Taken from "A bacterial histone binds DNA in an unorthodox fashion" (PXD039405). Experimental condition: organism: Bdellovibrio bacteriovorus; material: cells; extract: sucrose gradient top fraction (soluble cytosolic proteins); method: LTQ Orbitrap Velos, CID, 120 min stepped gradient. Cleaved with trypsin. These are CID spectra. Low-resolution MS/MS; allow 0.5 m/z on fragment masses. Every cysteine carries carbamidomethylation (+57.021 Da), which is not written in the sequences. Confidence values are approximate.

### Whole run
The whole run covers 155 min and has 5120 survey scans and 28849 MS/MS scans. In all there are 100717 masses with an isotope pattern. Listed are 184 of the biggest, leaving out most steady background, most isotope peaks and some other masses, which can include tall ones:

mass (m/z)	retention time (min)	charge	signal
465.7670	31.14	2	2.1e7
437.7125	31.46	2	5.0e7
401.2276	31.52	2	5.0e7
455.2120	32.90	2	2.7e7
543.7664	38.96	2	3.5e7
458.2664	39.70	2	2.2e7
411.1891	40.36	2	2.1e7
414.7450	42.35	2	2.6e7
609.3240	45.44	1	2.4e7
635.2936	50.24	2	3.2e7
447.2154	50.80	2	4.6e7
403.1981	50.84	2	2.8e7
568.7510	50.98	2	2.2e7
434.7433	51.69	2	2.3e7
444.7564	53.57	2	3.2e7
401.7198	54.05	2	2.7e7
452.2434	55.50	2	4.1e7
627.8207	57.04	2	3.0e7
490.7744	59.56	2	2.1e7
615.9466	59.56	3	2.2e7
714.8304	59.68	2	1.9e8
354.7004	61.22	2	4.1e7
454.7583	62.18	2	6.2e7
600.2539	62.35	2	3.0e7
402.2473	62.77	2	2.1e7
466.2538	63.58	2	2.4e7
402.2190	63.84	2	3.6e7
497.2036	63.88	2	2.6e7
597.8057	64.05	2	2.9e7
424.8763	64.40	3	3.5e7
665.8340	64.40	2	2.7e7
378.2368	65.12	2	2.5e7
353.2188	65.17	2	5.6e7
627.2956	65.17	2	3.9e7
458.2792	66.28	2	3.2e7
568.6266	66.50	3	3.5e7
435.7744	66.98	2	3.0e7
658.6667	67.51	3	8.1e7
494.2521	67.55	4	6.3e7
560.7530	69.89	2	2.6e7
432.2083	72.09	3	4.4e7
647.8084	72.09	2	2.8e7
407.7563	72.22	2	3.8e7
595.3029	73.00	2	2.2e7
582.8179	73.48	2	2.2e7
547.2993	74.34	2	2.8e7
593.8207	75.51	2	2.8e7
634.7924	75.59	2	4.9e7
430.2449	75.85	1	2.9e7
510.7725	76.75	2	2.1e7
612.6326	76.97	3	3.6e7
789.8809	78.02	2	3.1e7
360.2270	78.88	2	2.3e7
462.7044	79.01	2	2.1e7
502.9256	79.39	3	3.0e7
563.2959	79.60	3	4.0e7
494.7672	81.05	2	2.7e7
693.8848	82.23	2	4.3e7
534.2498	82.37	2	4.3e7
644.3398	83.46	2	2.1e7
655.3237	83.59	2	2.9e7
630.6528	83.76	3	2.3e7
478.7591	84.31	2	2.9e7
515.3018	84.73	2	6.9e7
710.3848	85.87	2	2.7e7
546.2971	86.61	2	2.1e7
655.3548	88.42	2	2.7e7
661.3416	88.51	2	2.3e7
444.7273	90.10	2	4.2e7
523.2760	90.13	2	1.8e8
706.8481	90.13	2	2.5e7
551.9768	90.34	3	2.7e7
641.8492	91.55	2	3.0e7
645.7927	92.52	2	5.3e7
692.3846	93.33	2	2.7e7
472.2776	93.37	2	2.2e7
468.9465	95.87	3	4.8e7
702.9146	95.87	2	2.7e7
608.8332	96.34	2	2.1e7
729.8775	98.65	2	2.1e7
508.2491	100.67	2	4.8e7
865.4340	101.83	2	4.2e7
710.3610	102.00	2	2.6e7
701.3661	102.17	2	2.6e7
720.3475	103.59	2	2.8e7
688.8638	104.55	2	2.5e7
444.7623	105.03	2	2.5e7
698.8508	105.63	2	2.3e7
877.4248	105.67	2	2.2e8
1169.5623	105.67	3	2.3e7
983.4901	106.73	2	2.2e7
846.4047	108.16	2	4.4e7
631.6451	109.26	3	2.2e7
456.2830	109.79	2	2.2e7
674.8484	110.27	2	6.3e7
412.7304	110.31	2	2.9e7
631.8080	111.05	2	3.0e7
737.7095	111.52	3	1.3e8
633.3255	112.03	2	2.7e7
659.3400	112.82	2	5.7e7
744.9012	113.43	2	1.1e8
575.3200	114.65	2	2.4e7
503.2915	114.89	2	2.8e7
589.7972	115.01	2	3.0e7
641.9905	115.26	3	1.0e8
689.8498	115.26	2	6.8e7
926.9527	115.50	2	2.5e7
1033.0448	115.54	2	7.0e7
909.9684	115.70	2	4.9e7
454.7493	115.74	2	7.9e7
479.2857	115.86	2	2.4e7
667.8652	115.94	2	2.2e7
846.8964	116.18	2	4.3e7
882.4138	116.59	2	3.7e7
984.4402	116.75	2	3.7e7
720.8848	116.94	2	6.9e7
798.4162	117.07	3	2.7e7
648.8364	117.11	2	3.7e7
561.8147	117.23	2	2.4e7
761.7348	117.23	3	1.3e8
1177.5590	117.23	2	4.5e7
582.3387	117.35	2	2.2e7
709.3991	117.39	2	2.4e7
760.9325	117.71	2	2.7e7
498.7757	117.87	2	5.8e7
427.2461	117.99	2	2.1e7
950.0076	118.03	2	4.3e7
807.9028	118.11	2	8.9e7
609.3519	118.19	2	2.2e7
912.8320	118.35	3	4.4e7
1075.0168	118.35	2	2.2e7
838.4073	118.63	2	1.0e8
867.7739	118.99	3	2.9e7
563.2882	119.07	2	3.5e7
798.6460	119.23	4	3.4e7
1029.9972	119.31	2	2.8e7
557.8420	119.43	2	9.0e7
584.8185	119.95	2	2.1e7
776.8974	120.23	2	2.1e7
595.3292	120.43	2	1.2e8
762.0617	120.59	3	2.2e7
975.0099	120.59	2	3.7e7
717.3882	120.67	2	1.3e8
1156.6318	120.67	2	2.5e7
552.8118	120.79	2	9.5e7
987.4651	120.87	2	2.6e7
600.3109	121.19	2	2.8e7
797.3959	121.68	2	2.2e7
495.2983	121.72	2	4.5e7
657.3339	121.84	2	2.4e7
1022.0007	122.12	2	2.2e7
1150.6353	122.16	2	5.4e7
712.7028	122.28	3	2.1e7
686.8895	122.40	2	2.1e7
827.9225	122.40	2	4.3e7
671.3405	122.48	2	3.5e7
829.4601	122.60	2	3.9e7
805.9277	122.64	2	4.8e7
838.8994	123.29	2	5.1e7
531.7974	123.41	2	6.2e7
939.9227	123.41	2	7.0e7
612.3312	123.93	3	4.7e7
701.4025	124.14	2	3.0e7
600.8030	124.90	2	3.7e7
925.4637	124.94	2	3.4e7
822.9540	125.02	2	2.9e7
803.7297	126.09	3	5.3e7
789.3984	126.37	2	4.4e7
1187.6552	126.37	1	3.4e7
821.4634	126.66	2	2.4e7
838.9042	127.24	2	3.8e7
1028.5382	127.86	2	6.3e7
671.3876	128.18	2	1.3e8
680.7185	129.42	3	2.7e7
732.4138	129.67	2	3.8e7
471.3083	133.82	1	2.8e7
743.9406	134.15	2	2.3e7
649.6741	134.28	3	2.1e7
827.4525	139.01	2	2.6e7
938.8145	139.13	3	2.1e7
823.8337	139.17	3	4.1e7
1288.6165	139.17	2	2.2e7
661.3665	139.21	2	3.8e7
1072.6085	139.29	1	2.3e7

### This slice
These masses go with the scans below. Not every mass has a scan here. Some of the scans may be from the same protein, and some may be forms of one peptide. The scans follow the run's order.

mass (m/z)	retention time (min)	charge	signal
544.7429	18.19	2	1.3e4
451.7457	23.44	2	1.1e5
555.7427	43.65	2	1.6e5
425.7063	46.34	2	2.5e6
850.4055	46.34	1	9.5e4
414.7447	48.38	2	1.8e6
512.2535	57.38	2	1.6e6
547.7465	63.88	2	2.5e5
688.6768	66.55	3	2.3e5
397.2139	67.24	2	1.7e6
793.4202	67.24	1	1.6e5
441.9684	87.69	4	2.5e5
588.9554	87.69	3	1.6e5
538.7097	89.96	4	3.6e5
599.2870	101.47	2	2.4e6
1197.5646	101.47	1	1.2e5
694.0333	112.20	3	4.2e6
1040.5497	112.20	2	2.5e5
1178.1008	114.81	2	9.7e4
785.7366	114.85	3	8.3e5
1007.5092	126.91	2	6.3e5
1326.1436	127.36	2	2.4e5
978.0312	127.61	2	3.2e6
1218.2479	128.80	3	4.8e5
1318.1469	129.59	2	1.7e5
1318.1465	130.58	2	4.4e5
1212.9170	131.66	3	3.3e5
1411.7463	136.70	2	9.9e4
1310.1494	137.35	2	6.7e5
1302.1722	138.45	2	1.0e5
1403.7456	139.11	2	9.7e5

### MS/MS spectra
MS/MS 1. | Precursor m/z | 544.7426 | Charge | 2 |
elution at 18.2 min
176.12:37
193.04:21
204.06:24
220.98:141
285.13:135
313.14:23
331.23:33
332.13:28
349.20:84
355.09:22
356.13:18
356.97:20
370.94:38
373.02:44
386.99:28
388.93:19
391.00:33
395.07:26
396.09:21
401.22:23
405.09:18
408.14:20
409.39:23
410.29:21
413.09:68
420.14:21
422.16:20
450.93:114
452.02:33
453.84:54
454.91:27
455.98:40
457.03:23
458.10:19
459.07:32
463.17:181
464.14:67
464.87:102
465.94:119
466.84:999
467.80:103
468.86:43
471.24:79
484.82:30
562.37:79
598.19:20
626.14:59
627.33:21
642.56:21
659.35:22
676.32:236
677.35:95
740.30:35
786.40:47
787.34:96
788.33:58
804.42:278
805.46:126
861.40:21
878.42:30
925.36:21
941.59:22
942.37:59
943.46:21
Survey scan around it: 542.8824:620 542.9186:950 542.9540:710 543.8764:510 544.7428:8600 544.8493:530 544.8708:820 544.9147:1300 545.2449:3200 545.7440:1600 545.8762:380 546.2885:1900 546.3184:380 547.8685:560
Proposed sequence: M(ox)HQNVNSDK
Certainty: confident
Alternatives: -
Source protein: Pyruvate, phosphate dikinase (ppdK, Q6MNT6)
Peak identities: {"285.13": "b2", "331.23": "y3-H2O", "349.20": "y3", "395.07": "b3-H2O", "413.09": "b3", "463.17": "y4", "464.14": "y4 isotope", "471.24": "y8++", "562.37": "y5", "659.35": "y6-NH3", "676.32": "y6", "677.35": "y6 isotope", "740.30": "b6", "786.40": "y7-H2O", "787.34": "y7-NH3", "788.33": "y7-NH3 isotope", "804.42": "y7", "805.46": "y7 isotope", "925.36": "b8-NH3", "942.37": "b8", "943.46": "b8 isotope"}

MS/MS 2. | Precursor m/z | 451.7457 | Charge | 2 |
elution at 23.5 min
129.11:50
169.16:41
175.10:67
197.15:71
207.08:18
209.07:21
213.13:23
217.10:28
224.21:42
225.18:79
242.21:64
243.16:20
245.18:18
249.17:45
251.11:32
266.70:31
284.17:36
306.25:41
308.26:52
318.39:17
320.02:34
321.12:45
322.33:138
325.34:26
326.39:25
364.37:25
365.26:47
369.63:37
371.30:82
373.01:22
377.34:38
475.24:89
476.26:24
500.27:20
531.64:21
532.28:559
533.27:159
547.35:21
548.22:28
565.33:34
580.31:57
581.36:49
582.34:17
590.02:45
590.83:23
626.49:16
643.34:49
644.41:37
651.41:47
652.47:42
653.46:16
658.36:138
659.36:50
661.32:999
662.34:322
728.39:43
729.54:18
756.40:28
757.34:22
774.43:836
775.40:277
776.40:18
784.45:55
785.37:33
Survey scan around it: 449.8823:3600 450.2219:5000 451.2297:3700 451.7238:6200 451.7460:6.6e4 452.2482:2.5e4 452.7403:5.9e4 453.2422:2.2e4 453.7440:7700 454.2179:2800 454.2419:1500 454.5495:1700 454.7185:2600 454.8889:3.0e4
Proposed sequence: KLEGHYR
Certainty: confident
Alternatives: -
Source protein: Pyruvate, phosphate dikinase (ppdK, Q6MNT6)
Peak identities: {"175.10": "y1", "224.21": "b2-H2O", "225.18": "b2-NH3", "242.21": "b2", "321.12": "y2-NH3", "322.33": "y5-H2O++", "371.30": "b3", "475.24": "y3", "476.26": "y3 isotope", "532.28": "y4", "533.27": "y4 isotope", "547.35": "b5-H2O", "548.22": "b5-NH3", "565.33": "b5", "643.34": "y5-H2O", "661.32": "y5", "662.34": "y5 isotope", "728.39": "b6", "729.54": "b6 isotope", "756.40": "y6-H2O", "774.43": "y6", "775.40": "y6 isotope"}

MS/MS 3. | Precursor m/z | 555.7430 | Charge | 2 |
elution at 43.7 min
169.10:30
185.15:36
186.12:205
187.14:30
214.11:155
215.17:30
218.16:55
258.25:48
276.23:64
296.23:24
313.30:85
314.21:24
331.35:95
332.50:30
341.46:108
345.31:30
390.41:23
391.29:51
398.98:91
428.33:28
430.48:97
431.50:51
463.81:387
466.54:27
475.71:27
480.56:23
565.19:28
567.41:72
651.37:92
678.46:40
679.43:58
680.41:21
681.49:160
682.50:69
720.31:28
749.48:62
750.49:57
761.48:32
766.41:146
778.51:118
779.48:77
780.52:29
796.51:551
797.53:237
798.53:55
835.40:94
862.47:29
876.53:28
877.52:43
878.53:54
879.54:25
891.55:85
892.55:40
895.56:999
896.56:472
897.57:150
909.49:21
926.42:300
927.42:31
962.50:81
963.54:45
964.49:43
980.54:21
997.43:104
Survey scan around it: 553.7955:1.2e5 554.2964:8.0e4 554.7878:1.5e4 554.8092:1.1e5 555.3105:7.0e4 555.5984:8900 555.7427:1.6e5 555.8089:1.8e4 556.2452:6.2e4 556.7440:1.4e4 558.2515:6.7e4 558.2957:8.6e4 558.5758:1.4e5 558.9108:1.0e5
Proposed sequence: IACDM(ox)IDEK
Certainty: confident
Alternatives: -
Source protein: Pyruvate, phosphate dikinase (ppdK, Q6MNT6)
Peak identities: {"185.15": "b2", "258.25": "y2-H2O", "276.23": "y2", "345.31": "b3", "391.29": "y3", "463.81": "y7++", "651.37": "y5", "720.31": "b6", "766.41": "y6", "835.40": "b7", "926.42": "y7", "927.42": "y7 isotope", "997.43": "y8"}

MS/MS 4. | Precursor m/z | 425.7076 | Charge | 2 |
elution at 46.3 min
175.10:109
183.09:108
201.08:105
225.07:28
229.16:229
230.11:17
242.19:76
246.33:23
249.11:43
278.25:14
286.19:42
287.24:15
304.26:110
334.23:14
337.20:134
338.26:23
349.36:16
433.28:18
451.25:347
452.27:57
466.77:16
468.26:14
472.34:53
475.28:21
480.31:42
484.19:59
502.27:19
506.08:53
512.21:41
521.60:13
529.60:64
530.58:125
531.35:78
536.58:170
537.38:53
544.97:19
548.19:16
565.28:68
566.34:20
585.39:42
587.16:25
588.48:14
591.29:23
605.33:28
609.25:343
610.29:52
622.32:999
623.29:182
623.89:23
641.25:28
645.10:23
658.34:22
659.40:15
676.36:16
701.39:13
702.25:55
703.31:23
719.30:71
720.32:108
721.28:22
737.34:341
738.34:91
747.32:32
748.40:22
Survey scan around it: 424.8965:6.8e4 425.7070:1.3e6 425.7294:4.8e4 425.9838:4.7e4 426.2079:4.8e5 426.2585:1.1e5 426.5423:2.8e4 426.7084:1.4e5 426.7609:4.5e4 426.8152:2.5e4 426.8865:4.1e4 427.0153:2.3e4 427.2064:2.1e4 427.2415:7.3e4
Proposed sequence: LDGNFER
Certainty: confident
Alternatives: -
Source protein: Pyruvate, phosphate dikinase (ppdK, Q6MNT6)
Peak identities: {"175.10": "y1", "201.08": "a2", "229.16": "b2", "304.26": "y2", "451.25": "y3", "452.27": "y3 isotope", "565.28": "y4", "566.34": "y4 isotope", "605.33": "y5-NH3", "622.32": "y5", "623.29": "y5 isotope", "658.34": "b6-H2O", "676.36": "b6", "719.30": "y6-H2O", "720.32": "y6-NH3", "721.28": "y6-NH3 isotope", "737.34": "y6", "738.34": "y6 isotope"}

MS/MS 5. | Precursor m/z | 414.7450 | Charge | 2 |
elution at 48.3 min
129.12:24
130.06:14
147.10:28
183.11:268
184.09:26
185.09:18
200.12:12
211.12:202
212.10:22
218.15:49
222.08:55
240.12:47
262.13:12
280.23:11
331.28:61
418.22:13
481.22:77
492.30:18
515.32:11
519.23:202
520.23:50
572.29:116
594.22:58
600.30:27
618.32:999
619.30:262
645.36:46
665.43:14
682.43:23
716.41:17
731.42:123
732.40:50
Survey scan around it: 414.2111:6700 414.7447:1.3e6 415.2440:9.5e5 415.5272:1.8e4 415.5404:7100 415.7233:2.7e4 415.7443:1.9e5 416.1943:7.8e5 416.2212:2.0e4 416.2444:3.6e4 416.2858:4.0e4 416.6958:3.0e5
Proposed sequence: PIVTVGDK
Certainty: confident
Alternatives: -
Source protein: DNA-directed RNA polymerase subunit beta (rpoB, Q6MJ09)
Peak identities: {"129.12": "y1-H2O", "147.10": "y1", "183.11": "a2", "211.12": "b2", "262.13": "y2", "492.30": "b5-H2O", "519.23": "y5", "520.23": "y5 isotope", "600.30": "y6-H2O", "618.32": "y6", "619.30": "y6 isotope", "682.43": "b7", "731.42": "y7", "732.40": "y7 isotope"}

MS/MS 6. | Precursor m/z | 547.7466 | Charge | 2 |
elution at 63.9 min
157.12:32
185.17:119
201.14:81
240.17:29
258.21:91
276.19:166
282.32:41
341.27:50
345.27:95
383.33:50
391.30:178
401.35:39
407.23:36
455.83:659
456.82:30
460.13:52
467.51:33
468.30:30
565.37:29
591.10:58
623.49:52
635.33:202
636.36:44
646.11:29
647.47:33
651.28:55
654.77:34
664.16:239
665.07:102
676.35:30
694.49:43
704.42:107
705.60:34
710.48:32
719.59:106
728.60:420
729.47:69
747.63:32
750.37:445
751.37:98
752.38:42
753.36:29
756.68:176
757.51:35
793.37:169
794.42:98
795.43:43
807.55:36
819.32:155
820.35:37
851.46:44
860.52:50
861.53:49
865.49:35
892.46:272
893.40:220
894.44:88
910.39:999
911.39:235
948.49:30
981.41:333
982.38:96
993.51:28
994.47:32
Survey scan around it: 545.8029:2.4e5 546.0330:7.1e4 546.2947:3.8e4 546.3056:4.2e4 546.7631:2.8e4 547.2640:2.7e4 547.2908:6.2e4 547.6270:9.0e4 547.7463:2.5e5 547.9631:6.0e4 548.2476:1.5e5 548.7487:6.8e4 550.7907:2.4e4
Compared with scan 3, the neutral mass is about 15.99 Da lighter. Shared peaks include scan 3's b2, b3, y2 and y3. Shifted by that mass: scan 3's b6 to 704.42, b7 to 819.32, y5 to 635.33, y6 to 750.37, y7 to 910.39.
Proposed sequence: IACDMIDEK
Certainty: confident
Alternatives: -
Source protein: Pyruvate, phosphate dikinase (ppdK, Q6MNT6)
Peak identities: {"157.12": "a2", "185.17": "b2", "258.21": "y2-H2O", "276.19": "y2", "345.27": "b3", "391.30": "y3", "455.83": "y7++", "460.13": "b4", "635.33": "y5", "636.36": "y5 isotope", "676.35": "a6", "704.42": "b6", "705.60": "b6 isotope", "750.37": "y6", "751.37": "y6 isotope", "819.32": "b7", "820.35": "b7 isotope", "892.46": "y7-H2O", "910.39": "y7", "911.39": "y7 isotope", "948.49": "b8", "981.41": "y8", "982.38": "y8 isotope"}

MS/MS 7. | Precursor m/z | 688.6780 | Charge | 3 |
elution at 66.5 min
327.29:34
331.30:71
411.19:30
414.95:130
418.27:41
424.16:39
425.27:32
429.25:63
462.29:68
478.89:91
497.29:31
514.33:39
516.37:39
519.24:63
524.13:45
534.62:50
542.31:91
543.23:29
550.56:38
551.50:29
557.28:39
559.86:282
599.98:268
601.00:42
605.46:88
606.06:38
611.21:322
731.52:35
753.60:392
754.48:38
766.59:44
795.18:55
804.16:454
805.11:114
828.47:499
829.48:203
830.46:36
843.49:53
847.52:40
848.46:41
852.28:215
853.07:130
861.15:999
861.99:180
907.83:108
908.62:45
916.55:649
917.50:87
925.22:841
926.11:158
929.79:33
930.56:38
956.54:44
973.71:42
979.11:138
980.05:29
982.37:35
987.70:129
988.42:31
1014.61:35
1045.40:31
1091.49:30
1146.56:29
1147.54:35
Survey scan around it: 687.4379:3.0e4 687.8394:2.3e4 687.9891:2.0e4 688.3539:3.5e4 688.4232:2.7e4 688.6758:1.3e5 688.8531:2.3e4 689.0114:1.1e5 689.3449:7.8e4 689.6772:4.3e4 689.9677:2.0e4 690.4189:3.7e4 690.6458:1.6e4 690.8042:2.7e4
Proposed sequence: TNQNTCFNQKPIVTVGDK
Certainty: confident
Alternatives: -
Source protein: DNA-directed RNA polymerase subunit beta (rpoB, Q6MJ09)
Peak identities: {"414.95": "y8++", "418.27": "y4", "478.89": "y9++", "519.24": "y5", "542.31": "b5-NH3", "543.23": "b5-NH3 isotope", "599.98": "y11++", "731.52": "y7", "753.60": "y13++", "804.16": "y14++", "828.47": "y8", "829.48": "y8 isotope", "852.28": "y15-H2O++ or y15-NH3++", "861.15": "y15++", "925.22": "y16++", "956.54": "y9"}

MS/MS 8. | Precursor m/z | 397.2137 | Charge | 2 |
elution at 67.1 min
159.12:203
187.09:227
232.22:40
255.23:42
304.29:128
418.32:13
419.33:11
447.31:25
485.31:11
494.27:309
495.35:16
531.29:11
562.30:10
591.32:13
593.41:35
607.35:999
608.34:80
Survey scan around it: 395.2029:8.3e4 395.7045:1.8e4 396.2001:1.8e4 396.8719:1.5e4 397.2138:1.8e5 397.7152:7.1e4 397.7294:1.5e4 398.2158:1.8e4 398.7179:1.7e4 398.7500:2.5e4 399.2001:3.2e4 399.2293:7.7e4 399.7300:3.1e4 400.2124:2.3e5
Proposed sequence: SVLFDGR
Certainty: confident
Alternatives: -
Source protein: DNA-directed RNA polymerase subunit beta (rpoB, Q6MJ09)
Peak identities: {"159.12": "a2", "187.09": "b2", "232.22": "y2", "304.29": "y5++", "447.31": "b4", "494.27": "y4", "495.35": "y4 isotope", "562.30": "b5", "607.35": "y5", "608.34": "y5 isotope"}

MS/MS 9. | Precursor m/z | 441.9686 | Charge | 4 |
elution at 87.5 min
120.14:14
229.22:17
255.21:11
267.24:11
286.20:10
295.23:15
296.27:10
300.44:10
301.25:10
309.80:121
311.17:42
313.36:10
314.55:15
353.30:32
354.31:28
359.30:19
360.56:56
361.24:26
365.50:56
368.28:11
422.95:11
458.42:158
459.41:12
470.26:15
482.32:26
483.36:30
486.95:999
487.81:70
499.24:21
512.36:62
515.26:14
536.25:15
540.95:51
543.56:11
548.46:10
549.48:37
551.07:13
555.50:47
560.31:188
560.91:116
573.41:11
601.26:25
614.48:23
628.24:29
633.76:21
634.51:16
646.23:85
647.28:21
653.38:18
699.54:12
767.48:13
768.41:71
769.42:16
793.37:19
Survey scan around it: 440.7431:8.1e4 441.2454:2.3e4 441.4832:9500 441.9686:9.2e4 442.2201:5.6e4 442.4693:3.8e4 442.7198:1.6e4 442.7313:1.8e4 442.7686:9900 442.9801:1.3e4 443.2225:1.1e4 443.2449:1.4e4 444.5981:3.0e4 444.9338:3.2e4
Proposed sequence: TEHMFFGADRIDAVR
Certainty: confident
Alternatives: -
Source protein: Pyruvate, phosphate dikinase (ppdK, Q6MNT6)
Peak identities: {"458.42": "y8++", "486.95": "y9++", "499.24": "b4", "512.36": "y13+++", "560.31": "y10++", "628.24": "b5-H2O", "633.76": "y11++", "646.23": "b5", "647.28": "b5 isotope"}

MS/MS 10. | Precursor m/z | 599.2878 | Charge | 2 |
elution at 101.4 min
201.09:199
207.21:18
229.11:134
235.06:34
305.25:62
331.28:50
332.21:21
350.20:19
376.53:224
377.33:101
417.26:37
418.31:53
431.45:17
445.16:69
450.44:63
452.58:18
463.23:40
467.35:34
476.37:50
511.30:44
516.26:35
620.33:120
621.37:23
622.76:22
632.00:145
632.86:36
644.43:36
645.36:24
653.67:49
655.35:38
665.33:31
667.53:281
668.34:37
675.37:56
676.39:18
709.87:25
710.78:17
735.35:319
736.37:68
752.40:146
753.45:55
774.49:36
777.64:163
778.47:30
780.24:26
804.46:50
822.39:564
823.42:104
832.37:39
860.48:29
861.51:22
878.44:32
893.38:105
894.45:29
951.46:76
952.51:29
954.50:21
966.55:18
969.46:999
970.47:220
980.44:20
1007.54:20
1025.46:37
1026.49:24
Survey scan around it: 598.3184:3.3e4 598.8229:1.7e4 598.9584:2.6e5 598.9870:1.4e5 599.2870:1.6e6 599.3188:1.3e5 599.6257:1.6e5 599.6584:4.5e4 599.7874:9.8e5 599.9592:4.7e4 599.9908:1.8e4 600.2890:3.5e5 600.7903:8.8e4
Proposed sequence: DIFSDSDISAK
Certainty: confident
Alternatives: -
Source protein: DNA-directed RNA polymerase subunit beta (rpoB, Q6MJ09)
Peak identities: {"201.09": "a2 or y2-NH3", "229.11": "b2", "305.25": "y3", "418.31": "y4", "445.16": "b4-H2O", "463.23": "b4", "516.26": "y5-NH3", "620.33": "y6", "621.37": "y6 isotope", "665.33": "b6", "735.35": "y7", "736.37": "y7 isotope", "752.40": "a7", "780.24": "b7", "804.46": "y8-H2O", "822.39": "y8", "823.42": "y8 isotope", "893.38": "b8", "894.45": "b8 isotope", "951.46": "y9-H2O", "969.46": "y9", "970.47": "y9 isotope", "980.44": "b9"}

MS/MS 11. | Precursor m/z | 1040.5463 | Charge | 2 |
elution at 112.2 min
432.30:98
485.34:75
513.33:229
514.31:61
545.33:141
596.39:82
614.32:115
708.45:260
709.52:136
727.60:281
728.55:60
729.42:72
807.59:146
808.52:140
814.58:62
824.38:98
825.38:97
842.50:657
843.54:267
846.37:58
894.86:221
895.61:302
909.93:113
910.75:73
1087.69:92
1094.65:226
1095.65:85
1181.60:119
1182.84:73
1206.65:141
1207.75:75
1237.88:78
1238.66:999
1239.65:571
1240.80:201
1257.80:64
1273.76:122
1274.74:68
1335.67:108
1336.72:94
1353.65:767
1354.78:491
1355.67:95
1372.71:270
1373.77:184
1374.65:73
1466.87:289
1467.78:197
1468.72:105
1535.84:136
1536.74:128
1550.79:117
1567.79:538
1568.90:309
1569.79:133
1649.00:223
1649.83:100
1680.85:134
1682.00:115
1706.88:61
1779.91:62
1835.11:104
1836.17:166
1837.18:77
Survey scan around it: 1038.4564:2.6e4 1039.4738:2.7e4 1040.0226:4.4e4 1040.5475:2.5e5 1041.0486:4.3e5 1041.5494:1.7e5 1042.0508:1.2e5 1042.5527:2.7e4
Proposed sequence: KGDVITLDGSTGEVYLGEVK
Certainty: confident
Alternatives: -
Source protein: Pyruvate, phosphate dikinase (ppdK, Q6MNT6)
Peak identities: {"432.30": "y4", "485.34": "a5", "513.33": "b5", "514.31": "b5 isotope", "545.33": "y5", "596.39": "b6-H2O", "614.32": "b6", "708.45": "y6", "727.60": "b7", "728.55": "b7 isotope", "807.59": "y7", "814.58": "a8", "842.50": "b8", "843.54": "b8 isotope", "1087.69": "b11", "1094.65": "y10", "1095.65": "y10 isotope", "1181.60": "y11", "1238.66": "y12", "1239.65": "y12 isotope", "1273.76": "b13", "1274.74": "b13 isotope", "1335.67": "y13-H2O", "1336.72": "y13-H2O isotope", "1353.65": "y13", "1354.78": "y13 isotope", "1372.71": "b14", "1373.77": "b14 isotope", "1466.87": "y14", "1467.78": "y14 isotope", "1535.84": "b15", "1536.74": "b15 isotope", "1550.79": "y15-NH3", "1567.79": "y15", "1568.90": "y15 isotope", "1649.00": "b16", "1649.83": "b16 isotope", "1680.85": "y16", "1682.00": "y16 isotope", "1779.91": "y17"}

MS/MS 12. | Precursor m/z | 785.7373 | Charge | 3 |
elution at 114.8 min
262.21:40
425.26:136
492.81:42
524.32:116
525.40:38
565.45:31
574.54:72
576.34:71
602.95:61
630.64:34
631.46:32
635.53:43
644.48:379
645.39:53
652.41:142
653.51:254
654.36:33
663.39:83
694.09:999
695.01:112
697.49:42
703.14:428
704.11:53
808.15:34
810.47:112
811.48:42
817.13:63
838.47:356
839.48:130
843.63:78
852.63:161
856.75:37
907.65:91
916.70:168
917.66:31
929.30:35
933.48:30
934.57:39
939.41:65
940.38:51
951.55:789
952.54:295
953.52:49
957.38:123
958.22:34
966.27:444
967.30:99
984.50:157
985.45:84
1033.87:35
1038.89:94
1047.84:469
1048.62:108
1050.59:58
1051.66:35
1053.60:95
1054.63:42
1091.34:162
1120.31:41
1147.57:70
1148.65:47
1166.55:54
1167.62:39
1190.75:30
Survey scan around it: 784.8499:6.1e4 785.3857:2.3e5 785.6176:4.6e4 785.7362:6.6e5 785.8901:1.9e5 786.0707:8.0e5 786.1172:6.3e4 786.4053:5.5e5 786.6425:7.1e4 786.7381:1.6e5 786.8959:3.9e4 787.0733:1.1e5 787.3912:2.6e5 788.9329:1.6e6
Proposed sequence: DTSLRAPSGVYGTVIDAQVYSR
Certainty: confident
Alternatives: -
Source protein: DNA-directed RNA polymerase subunit beta (rpoB, Q6MJ09)
Peak identities: {"262.21": "y2", "425.26": "y3", "492.81": "b10++", "524.32": "y4", "525.40": "y4 isotope", "574.54": "b11++", "576.34": "y10++", "602.95": "b12++", "644.48": "b6", "645.39": "b6 isotope", "652.41": "y5", "653.51": "b13++", "694.09": "b14-H2O++", "703.14": "b14++", "810.47": "b8-H2O", "817.13": "b16++", "838.47": "y7", "839.48": "y7 isotope", "852.63": "b17++", "907.65": "b18-H2O++", "916.70": "b18++", "933.48": "y8-H2O", "934.57": "y8-NH3", "951.55": "y8", "952.54": "y8 isotope", "966.27": "b19++", "984.50": "b10", "985.45": "b10 isotope", "1047.84": "b20++", "1050.59": "y9", "1051.66": "y9 isotope", "1091.34": "b21++", "1147.57": "b11", "1148.65": "b11 isotope"}

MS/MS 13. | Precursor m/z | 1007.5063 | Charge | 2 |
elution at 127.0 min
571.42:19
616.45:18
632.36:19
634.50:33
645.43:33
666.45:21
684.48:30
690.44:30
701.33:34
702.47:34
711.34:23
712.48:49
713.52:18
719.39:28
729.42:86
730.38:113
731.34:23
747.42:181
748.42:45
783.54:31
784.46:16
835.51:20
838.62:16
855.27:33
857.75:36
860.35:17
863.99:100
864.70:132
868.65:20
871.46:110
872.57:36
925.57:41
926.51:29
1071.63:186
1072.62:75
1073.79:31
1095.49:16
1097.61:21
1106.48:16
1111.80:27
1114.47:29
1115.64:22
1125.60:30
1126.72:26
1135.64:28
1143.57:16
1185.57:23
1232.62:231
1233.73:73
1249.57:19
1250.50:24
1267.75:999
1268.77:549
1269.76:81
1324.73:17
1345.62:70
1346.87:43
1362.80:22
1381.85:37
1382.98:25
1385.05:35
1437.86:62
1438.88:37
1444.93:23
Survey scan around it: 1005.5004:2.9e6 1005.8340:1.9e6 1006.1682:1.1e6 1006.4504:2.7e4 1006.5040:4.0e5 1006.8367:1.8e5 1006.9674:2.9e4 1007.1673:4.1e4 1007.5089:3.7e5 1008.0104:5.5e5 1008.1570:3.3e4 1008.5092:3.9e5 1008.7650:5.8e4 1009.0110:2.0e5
Proposed sequence: TGEPFTNPVTVGIMYM(ox)LK
Certainty: likely
Alternatives: TGEPFTNPVTVGIM(ox)YMLK (unlikely)
The peaks do not settle the modification site.
Source protein: DNA-directed RNA polymerase subunit beta (rpoB, Q6MJ09)
Peak identities (top candidate): {"634.50": "y11++", "701.33": "y5", "719.39": "a7", "729.42": "b7-H2O", "730.38": "b7-NH3", "731.34": "b7-NH3 isotope", "747.42": "b7", "748.42": "b7 isotope", "863.99": "y15++", "871.46": "y7", "872.57": "y7 isotope", "925.57": "b9-H2O", "1071.63": "y9", "1072.62": "y9 isotope", "1125.60": "b11-H2O", "1267.75": "y11", "1268.77": "y11 isotope", "1381.85": "y12", "1382.98": "y12 isotope"}

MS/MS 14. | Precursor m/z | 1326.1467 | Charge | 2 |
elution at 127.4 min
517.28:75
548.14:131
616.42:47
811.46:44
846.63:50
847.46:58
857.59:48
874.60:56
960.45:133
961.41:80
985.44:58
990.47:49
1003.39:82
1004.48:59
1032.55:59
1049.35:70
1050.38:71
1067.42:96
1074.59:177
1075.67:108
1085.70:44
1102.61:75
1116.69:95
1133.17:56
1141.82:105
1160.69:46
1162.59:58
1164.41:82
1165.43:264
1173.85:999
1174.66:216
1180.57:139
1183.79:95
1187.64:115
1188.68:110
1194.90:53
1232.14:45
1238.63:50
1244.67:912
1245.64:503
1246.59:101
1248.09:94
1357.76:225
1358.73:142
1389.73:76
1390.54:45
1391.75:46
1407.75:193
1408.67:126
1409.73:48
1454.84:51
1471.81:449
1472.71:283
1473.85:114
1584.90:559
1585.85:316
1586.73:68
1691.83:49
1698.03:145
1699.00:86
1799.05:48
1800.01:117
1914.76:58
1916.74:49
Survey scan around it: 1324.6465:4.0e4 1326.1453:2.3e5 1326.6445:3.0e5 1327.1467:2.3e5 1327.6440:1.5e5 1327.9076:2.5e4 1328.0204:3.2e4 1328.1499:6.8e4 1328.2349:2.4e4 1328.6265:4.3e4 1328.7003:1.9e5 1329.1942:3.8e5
Proposed sequence: ASM(ox)PGM(ox)MDTILNLGLNDQTVEGLAK
Certainty: possible
Alternatives: ASM(ox)PGMM(ox)DTILNLGLNDQTVEGLAK (unlikely); ASMPGM(ox)M(ox)DTILNLGLNDQTVEGLAK (unlikely)
The peaks do not settle the modification site.
Source protein: Pyruvate, phosphate dikinase (ppdK, Q6MNT6)
Peak identities (top candidate): {"517.28": "y5", "616.42": "y6", "960.45": "y9", "961.41": "y9 isotope", "1049.35": "b10-H2O", "1067.42": "b10", "1074.59": "y10", "1075.67": "y10 isotope", "1162.59": "b11-H2O", "1173.85": "y22++", "1180.57": "b11", "1187.64": "y11", "1244.67": "y12", "1245.64": "y12 isotope", "1357.76": "y13", "1358.73": "y13 isotope", "1389.73": "b13-H2O", "1407.75": "b13", "1408.67": "b13 isotope", "1454.84": "y14-NH3", "1471.81": "y14", "1472.71": "y14 isotope", "1584.90": "y15", "1585.85": "y15 isotope", "1691.83": "b16", "1698.03": "y16", "1699.00": "y16 isotope", "1799.05": "y17"}

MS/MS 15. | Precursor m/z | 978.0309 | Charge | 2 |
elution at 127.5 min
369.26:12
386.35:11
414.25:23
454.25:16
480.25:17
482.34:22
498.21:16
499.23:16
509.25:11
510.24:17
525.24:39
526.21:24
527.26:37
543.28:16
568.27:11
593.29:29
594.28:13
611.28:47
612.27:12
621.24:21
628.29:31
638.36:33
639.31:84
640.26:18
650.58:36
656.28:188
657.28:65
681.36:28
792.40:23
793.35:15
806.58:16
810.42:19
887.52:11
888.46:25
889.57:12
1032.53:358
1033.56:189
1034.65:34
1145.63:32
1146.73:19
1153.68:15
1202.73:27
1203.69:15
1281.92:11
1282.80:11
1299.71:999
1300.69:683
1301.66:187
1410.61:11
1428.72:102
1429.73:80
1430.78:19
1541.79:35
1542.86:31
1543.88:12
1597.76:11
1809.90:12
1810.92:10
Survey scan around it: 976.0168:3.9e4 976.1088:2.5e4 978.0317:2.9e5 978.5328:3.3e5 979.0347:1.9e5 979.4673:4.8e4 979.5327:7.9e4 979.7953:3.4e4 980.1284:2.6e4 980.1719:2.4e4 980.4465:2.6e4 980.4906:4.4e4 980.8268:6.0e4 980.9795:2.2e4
Proposed sequence: GENILEPGLPESFNVLVK
Certainty: probable
Alternatives: -
Source protein: DNA-directed RNA polymerase subunit beta (rpoB, Q6MJ09)
Peak identities: {"414.25": "b4", "509.25": "b5-H2O", "510.24": "b5-NH3", "527.26": "b5", "628.29": "a6", "638.36": "b6-H2O", "639.31": "b6-NH3", "640.26": "b6-NH3 isotope", "650.58": "y12++", "656.28": "b6", "657.28": "b6 isotope", "792.40": "b8-H2O", "810.42": "b8", "1032.53": "y9", "1033.56": "y9 isotope", "1145.63": "y10", "1146.73": "y10 isotope", "1202.73": "y11", "1203.69": "y11 isotope", "1299.71": "y12", "1300.69": "y12 isotope", "1428.72": "y13", "1429.73": "y13 isotope", "1541.79": "y14", "1542.86": "y14 isotope"}

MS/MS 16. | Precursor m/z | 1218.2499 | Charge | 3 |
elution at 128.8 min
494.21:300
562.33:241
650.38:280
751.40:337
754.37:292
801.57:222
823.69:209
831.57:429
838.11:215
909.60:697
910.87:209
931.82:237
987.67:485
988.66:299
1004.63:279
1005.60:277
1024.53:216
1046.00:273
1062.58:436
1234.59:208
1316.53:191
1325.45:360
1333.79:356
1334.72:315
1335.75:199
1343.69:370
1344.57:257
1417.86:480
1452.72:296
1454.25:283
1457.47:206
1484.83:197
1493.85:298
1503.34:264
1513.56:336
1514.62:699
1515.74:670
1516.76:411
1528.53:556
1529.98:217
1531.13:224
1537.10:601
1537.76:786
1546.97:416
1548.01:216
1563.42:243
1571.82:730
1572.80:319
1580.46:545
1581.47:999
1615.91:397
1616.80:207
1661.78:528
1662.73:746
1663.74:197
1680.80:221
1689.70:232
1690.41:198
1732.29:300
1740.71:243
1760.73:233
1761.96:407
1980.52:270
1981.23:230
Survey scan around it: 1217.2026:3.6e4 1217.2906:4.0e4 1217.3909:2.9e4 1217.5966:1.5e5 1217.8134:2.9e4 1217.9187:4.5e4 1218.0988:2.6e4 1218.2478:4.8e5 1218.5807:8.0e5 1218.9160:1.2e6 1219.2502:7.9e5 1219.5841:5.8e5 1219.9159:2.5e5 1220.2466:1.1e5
Proposed sequence: ELHSIPAAWGTAVNVQSMVFGNM(ox)GDDSATGVAFTR
Certainty: confident
Alternatives: -
Source protein: Pyruvate, phosphate dikinase (ppdK, Q6MNT6)
Peak identities: {"494.21": "y4", "562.33": "b5-H2O", "650.38": "y6", "751.40": "y7", "801.57": "b8-H2O", "831.57": "y16++", "838.11": "b16++", "909.60": "y9", "1024.53": "y10", "1062.58": "b10", "1234.59": "b12", "1333.79": "b13", "1334.72": "b13 isotope", "1343.69": "y13", "1344.57": "y13 isotope", "1417.86": "y27++", "1514.62": "y15", "1515.74": "y15 isotope", "1531.13": "b30++", "1537.10": "y30++", "1546.97": "b15", "1548.01": "b15 isotope", "1580.46": "b31++", "1615.91": "b32++", "1661.78": "y16", "1689.70": "b33++", "1760.73": "y17", "1761.96": "b17"}

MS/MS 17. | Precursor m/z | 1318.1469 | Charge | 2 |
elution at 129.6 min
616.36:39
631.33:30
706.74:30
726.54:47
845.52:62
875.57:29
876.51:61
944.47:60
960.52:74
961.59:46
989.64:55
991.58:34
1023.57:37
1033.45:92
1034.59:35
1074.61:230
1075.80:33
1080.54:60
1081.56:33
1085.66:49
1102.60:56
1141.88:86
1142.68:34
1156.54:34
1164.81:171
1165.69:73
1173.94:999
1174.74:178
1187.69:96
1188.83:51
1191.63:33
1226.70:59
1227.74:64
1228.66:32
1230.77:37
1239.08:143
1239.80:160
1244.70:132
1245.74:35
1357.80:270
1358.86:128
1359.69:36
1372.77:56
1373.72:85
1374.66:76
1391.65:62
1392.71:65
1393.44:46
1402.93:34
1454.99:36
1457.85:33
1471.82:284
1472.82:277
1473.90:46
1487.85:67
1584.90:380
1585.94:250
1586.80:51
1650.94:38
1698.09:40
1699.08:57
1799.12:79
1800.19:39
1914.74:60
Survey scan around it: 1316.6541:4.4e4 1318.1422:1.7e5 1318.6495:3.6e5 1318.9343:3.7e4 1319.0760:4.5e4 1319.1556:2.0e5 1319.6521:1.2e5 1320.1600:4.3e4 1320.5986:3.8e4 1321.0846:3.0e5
Proposed sequence: ASMPGM(ox)MDTILNLGLNDQTVEGLAK
Certainty: possible
Alternatives: ASMPGMM(ox)DTILNLGLNDQTVEGLAK (unlikely); ASM(ox)PGMMDTILNLGLNDQTVEGLAK (unlikely)
The peaks do not settle the modification site.
Source protein: Pyruvate, phosphate dikinase (ppdK, Q6MNT6)
Peak identities (top candidate): {"616.36": "y6", "845.52": "y8", "960.52": "y9", "961.59": "y9 isotope", "1033.45": "b10-H2O", "1034.59": "b10-H2O isotope", "1074.61": "y10", "1075.80": "y10 isotope", "1164.81": "y22-H2O++", "1173.94": "y22++", "1187.69": "y11", "1188.83": "y11 isotope", "1226.70": "y12-H2O", "1227.74": "y12-NH3", "1228.66": "y12-NH3 isotope", "1239.08": "y23++", "1244.70": "y12", "1245.74": "y12 isotope", "1357.80": "y13", "1358.86": "y13 isotope", "1373.72": "b13-H2O", "1391.65": "b13", "1392.71": "b13 isotope", "1471.82": "y14", "1472.82": "y14 isotope", "1584.90": "y15", "1585.94": "y15 isotope", "1698.09": "y16", "1799.12": "y17", "1800.19": "y17 isotope"}

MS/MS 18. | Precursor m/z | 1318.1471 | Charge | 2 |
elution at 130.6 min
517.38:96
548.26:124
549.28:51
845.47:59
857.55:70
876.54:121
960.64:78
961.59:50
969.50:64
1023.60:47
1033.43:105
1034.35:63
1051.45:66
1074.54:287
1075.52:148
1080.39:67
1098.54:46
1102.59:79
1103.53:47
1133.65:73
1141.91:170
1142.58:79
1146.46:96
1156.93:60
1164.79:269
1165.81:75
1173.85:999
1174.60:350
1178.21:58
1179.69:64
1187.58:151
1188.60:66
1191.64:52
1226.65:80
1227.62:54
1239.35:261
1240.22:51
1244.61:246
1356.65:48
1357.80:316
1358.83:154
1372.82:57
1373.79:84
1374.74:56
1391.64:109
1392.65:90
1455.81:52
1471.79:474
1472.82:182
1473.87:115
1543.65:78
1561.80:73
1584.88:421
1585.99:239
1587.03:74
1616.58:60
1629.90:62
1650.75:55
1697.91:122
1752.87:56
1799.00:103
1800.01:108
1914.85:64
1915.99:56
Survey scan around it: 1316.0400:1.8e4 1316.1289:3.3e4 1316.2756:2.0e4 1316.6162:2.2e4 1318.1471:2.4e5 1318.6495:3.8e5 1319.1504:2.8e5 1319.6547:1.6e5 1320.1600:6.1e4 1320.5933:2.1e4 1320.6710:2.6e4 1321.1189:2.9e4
Proposed sequence: ASMPGM(ox)MDTILNLGLNDQTVEGLAK
Certainty: possible
Alternatives: ASMPGMM(ox)DTILNLGLNDQTVEGLAK (possible); ASM(ox)PGMMDTILNLGLNDQTVEGLAK (unlikely)
The peaks do not settle the modification site.
Source protein: Pyruvate, phosphate dikinase (ppdK, Q6MNT6)
Peak identities (top candidate): {"517.38": "y5", "845.47": "y8", "960.64": "y9", "961.59": "y9 isotope", "1033.43": "b10-H2O", "1034.35": "b10-H2O isotope", "1051.45": "b10", "1074.54": "y10", "1075.52": "y10 isotope", "1146.46": "b11-H2O", "1164.79": "y22-H2O++", "1173.85": "y22++", "1187.58": "y11", "1188.60": "y11 isotope", "1226.65": "y12-H2O", "1239.35": "y23++", "1244.61": "y12", "1357.80": "y13", "1358.83": "y13 isotope", "1391.64": "b13", "1392.65": "b13 isotope", "1471.79": "y14", "1472.82": "y14 isotope", "1543.65": "b15-H2O", "1561.80": "b15", "1584.88": "y15", "1585.99": "y15 isotope", "1697.91": "y16", "1799.00": "y17", "1800.01": "y17 isotope"}

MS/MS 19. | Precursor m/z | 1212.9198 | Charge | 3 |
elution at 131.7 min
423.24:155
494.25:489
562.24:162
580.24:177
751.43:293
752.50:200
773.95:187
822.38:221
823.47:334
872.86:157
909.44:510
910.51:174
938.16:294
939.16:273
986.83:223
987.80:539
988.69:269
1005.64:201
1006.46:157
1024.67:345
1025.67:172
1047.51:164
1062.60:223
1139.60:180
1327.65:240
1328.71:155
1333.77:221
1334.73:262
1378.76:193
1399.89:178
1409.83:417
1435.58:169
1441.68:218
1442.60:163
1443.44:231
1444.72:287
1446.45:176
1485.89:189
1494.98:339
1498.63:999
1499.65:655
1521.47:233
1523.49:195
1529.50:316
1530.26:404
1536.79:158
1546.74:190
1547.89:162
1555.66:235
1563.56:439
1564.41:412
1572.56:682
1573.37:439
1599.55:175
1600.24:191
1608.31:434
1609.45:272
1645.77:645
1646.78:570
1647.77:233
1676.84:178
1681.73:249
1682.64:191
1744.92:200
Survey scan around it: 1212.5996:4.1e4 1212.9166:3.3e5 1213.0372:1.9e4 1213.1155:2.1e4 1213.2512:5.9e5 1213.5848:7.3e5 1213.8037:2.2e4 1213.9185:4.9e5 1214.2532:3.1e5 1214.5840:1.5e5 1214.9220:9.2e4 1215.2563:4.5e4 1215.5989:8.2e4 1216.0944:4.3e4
Against scan 16, the neutral mass is about 15.99 Da lighter. The peaks in common include that scan's b10, b13, b15, y4, y7, y9 and y10. Moved by the same mass, divided by the ion's charge: that scan's b31++ to 1572.56, b33++ to 1681.73, y13 to 1327.65, y15 to 1498.63, y16 to 1645.77.
Proposed sequence: ELHSIPAAWGTAVNVQSMVFGNMGDDSATGVAFTR
Certainty: confident
Alternatives: -
Source protein: Pyruvate, phosphate dikinase (ppdK, Q6MNT6)
Peak identities: {"423.24": "y3", "494.25": "y4", "562.24": "b5-H2O", "580.24": "b5", "751.43": "y7", "773.95": "b15++", "822.38": "y8", "823.47": "y16++", "872.86": "y17++", "909.44": "y9", "910.51": "y9 isotope", "1005.64": "b9", "1024.67": "y10", "1025.67": "y10 isotope", "1062.60": "b10", "1139.60": "y11", "1327.65": "y13", "1328.71": "y13 isotope", "1333.77": "b13", "1409.83": "y27++", "1441.68": "y14", "1442.60": "y14 isotope", "1498.63": "y15", "1499.65": "y15 isotope", "1529.50": "y30++", "1546.74": "b15", "1547.89": "b15 isotope", "1572.56": "b31++", "1645.77": "y16", "1646.78": "y16 isotope", "1681.73": "b33++"}

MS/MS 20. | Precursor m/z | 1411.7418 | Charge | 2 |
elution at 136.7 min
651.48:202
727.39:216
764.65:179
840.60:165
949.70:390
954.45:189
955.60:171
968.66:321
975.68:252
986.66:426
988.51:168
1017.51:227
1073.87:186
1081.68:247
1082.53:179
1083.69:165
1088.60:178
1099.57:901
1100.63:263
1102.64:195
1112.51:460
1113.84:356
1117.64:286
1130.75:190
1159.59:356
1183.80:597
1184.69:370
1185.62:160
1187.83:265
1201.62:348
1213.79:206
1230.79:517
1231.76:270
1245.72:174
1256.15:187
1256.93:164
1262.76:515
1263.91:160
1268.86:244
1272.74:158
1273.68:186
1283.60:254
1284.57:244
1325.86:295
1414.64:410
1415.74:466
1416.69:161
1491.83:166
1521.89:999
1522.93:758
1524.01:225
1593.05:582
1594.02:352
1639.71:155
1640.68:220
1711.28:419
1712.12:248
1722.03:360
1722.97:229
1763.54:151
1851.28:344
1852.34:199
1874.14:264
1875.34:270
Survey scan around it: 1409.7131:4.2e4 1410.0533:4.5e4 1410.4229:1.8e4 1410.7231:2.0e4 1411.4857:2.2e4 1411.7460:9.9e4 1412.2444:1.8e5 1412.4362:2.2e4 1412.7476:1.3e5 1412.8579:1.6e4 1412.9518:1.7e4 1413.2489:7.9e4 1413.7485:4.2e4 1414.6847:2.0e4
Proposed sequence: IAAAAAGVM(ox)SLEEALPQAYGQLVEIYK
Certainty: probable
Alternatives: -
Source protein: Pyruvate, phosphate dikinase (ppdK, Q6MNT6)
Peak identities: {"651.48": "y5", "764.65": "y6", "949.70": "y8", "1099.57": "y19++", "1112.51": "y9", "1183.80": "y10", "1184.69": "y10 isotope", "1230.79": "b13", "1231.76": "b13 isotope", "1414.64": "b15", "1521.89": "y13", "1522.93": "y13 isotope", "1593.05": "y14", "1594.02": "y14 isotope", "1722.03": "y15", "1722.97": "y15 isotope", "1851.28": "y16", "1852.34": "y16 isotope", "1874.14": "b19"}

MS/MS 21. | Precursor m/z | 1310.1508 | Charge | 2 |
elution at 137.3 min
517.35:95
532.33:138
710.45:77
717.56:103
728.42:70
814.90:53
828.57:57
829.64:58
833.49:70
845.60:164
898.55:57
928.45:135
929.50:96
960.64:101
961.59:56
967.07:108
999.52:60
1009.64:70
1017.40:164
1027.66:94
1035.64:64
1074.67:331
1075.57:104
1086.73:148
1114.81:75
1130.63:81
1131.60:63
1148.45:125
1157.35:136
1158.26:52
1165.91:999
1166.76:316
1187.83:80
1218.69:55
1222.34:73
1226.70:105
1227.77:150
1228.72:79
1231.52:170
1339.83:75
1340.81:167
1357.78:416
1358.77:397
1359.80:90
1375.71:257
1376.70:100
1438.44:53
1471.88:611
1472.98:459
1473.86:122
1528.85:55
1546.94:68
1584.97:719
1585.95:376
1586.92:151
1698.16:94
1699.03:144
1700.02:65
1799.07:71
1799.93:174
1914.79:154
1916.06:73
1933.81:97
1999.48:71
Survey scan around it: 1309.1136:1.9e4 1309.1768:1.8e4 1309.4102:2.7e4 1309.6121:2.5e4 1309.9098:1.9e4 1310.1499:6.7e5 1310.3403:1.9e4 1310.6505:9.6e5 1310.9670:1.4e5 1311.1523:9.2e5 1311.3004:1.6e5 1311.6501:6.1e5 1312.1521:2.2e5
Proposed sequence: ASMPGMMDTILNLGLNDQTVEGLAK
Certainty: confident
Alternatives: -
Source protein: Pyruvate, phosphate dikinase (ppdK, Q6MNT6)
Peak identities: {"517.35": "y5", "717.56": "y7", "828.57": "y8-NH3", "845.60": "y8", "960.64": "y9", "961.59": "y9 isotope", "1017.40": "b10-H2O", "1035.64": "b10", "1074.67": "y10", "1075.57": "y10 isotope", "1130.63": "b11-H2O", "1148.45": "b11", "1165.91": "y22++", "1187.83": "y11", "1222.34": "y23-H2O++", "1226.70": "y12-H2O", "1227.77": "y12-NH3", "1228.72": "y12-NH3 isotope", "1231.52": "y23++", "1339.83": "y13-H2O", "1340.81": "y13-NH3", "1357.78": "y13", "1358.77": "y13 isotope", "1375.71": "b13", "1376.70": "b13 isotope", "1471.88": "y14", "1472.98": "y14 isotope", "1528.85": "b15-NH3", "1584.97": "y15", "1585.95": "y15 isotope", "1698.16": "y16", "1799.07": "y17"}

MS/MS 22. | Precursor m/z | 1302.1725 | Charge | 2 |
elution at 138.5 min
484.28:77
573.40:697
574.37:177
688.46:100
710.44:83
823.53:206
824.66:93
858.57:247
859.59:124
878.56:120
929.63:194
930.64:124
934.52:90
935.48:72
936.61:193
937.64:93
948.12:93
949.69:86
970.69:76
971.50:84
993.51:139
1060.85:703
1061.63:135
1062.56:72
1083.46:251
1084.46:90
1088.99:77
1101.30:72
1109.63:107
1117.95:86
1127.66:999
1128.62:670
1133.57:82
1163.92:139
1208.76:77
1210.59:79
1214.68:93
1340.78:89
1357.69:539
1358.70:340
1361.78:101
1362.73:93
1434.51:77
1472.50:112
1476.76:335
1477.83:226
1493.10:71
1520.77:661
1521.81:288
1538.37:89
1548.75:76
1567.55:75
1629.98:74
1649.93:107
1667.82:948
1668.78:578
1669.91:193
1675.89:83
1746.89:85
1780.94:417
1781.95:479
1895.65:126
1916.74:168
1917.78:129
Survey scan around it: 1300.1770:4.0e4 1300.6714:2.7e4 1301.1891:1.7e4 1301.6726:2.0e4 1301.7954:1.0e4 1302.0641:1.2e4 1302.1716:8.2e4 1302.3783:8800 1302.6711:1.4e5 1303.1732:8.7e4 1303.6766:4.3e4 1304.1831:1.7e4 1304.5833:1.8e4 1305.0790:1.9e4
Proposed sequence: ALALDPEIIFYDDPTAGLDPITSR
Certainty: confident
Alternatives: -
Source protein: ABC transporter, ATP-binding protein (Bd3807, Q6MGW2)
Peak identities: {"484.28": "b5", "573.40": "y5", "574.37": "y5 isotope", "688.46": "y6", "710.44": "b7", "823.53": "b8", "824.66": "b8 isotope", "858.57": "y8", "859.59": "y8 isotope", "929.63": "y9", "930.64": "y9 isotope", "936.61": "b9", "937.64": "b9 isotope", "1060.85": "y19++", "1109.63": "y11-H2O", "1127.66": "y11", "1128.62": "y11 isotope", "1210.59": "y22++", "1340.78": "y13-NH3", "1357.69": "y13", "1358.70": "y13 isotope", "1361.78": "b12", "1362.73": "b12 isotope", "1476.76": "b13", "1477.83": "b13 isotope", "1520.77": "y14", "1521.81": "y14 isotope", "1649.93": "y15-H2O", "1667.82": "y15", "1668.78": "y15 isotope", "1780.94": "y16", "1781.95": "y16 isotope"}

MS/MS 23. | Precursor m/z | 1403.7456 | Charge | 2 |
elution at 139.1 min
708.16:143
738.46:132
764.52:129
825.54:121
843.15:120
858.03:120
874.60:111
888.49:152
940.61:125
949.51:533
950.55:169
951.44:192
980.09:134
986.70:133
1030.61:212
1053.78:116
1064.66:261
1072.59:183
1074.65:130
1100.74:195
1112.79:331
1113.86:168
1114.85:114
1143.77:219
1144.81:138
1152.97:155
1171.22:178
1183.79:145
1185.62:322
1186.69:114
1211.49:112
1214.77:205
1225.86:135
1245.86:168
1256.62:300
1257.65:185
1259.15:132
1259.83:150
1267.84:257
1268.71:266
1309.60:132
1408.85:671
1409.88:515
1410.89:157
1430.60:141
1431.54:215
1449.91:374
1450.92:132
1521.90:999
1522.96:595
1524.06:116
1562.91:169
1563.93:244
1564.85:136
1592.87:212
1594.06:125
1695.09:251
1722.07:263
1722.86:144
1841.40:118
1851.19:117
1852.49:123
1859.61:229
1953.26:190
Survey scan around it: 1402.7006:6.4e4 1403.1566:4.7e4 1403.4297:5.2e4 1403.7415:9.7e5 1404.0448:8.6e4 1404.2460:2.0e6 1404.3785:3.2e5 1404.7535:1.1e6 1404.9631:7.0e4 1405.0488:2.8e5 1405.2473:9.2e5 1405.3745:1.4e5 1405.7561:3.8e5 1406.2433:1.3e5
Compared with scan 20, the neutral mass is about 15.99 Da lighter. Recurring here: scan 20's y6, y8, y9, y10, y13, y14, y15 and y16. Shifted by that mass: that scan's b13 to 1214.77.
Proposed sequence: IAAAAAGVMSLEEALPQAYGQLVEIYK
Certainty: probable
Alternatives: -
Source protein: Pyruvate, phosphate dikinase (ppdK, Q6MNT6)
Peak identities: {"738.46": "b9-H2O", "764.52": "y6", "825.54": "b10-H2O", "874.60": "y7-H2O", "949.51": "y8", "950.55": "y8 isotope", "1112.79": "y9", "1113.86": "y9 isotope", "1183.79": "y10", "1214.77": "b13", "1267.84": "b14-H2O", "1408.85": "y12", "1409.88": "y12 isotope", "1521.90": "y13", "1522.96": "y13 isotope", "1592.87": "y14", "1594.06": "y14 isotope", "1695.09": "b18", "1722.07": "y15", "1851.19": "y16"}

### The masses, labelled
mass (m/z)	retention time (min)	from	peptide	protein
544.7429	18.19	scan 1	M(ox)HQNVNSDK	ppdK
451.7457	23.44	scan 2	KLEGHYR	ppdK
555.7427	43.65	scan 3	IACDM(ox)IDEK	ppdK
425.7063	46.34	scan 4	LDGNFER	ppdK
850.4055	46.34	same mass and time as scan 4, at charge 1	LDGNFER	ppdK
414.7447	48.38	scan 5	PIVTVGDK	rpoB
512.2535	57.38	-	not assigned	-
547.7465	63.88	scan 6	IACDMIDEK	ppdK
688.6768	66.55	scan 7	TNQNTCFNQKPIVTVGDK	rpoB
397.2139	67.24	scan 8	SVLFDGR	rpoB
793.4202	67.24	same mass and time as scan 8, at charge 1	SVLFDGR	rpoB
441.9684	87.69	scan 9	TEHMFFGADRIDAVR	ppdK
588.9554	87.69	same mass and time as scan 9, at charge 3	TEHMFFGADRIDAVR	ppdK
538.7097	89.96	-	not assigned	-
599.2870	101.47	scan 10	DIFSDSDISAK	rpoB
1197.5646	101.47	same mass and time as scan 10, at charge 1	DIFSDSDISAK	rpoB
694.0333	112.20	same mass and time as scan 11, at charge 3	KGDVITLDGSTGEVYLGEVK	ppdK
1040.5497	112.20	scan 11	KGDVITLDGSTGEVYLGEVK	ppdK
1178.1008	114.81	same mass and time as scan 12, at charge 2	DTSLRAPSGVYGTVIDAQVYSR	rpoB
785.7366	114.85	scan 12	DTSLRAPSGVYGTVIDAQVYSR	rpoB
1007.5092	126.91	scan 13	TGEPFTNPVTVGIMYM(ox)LK (site uncertain)	rpoB
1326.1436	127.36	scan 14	ASM(ox)PGM(ox)MDTILNLGLNDQTVEGLAK (site uncertain)	ppdK
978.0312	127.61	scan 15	GENILEPGLPESFNVLVK	rpoB
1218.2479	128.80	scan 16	ELHSIPAAWGTAVNVQSMVFGNM(ox)GDDSATGVAFTR	ppdK
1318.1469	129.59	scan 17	ASMPGM(ox)MDTILNLGLNDQTVEGLAK (site uncertain)	ppdK
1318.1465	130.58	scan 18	ASMPGM(ox)MDTILNLGLNDQTVEGLAK (site uncertain)	ppdK
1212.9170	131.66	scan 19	ELHSIPAAWGTAVNVQSMVFGNMGDDSATGVAFTR	ppdK
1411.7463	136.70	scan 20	IAAAAAGVM(ox)SLEEALPQAYGQLVEIYK	ppdK
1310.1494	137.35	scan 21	ASMPGMMDTILNLGLNDQTVEGLAK	ppdK
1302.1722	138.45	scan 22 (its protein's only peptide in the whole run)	ALALDPEIIFYDDPTAGLDPITSR	ABC transporter, ATP-binding protein (Q6MGW2) (rests on one peptide)
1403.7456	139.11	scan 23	IAAAAAGVMSLEEALPQAYGQLVEIYK	ppdK

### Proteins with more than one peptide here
- Scans 1, 2, 3, 4, 6, 9, 11, 14, 16, 17, 18, 19, 20, 21 and 23: 9 peptides of Pyruvate, phosphate dikinase (ppdK, Q6MNT6). These scans cover residues 1-9, 117-141, 244-278, 313-346, 378-386, 519-538, 544-550 and 589-603 of its 903 residues.
- Scans 5, 7, 8, 10, 12, 13 and 15: 7 peptides of DNA-directed RNA polymerase subunit beta (rpoB, Q6MJ09). These scans cover residues 781-798, 937-958, 1187-1197, 1247-1271 and 1348-1365 of its 1412 residues.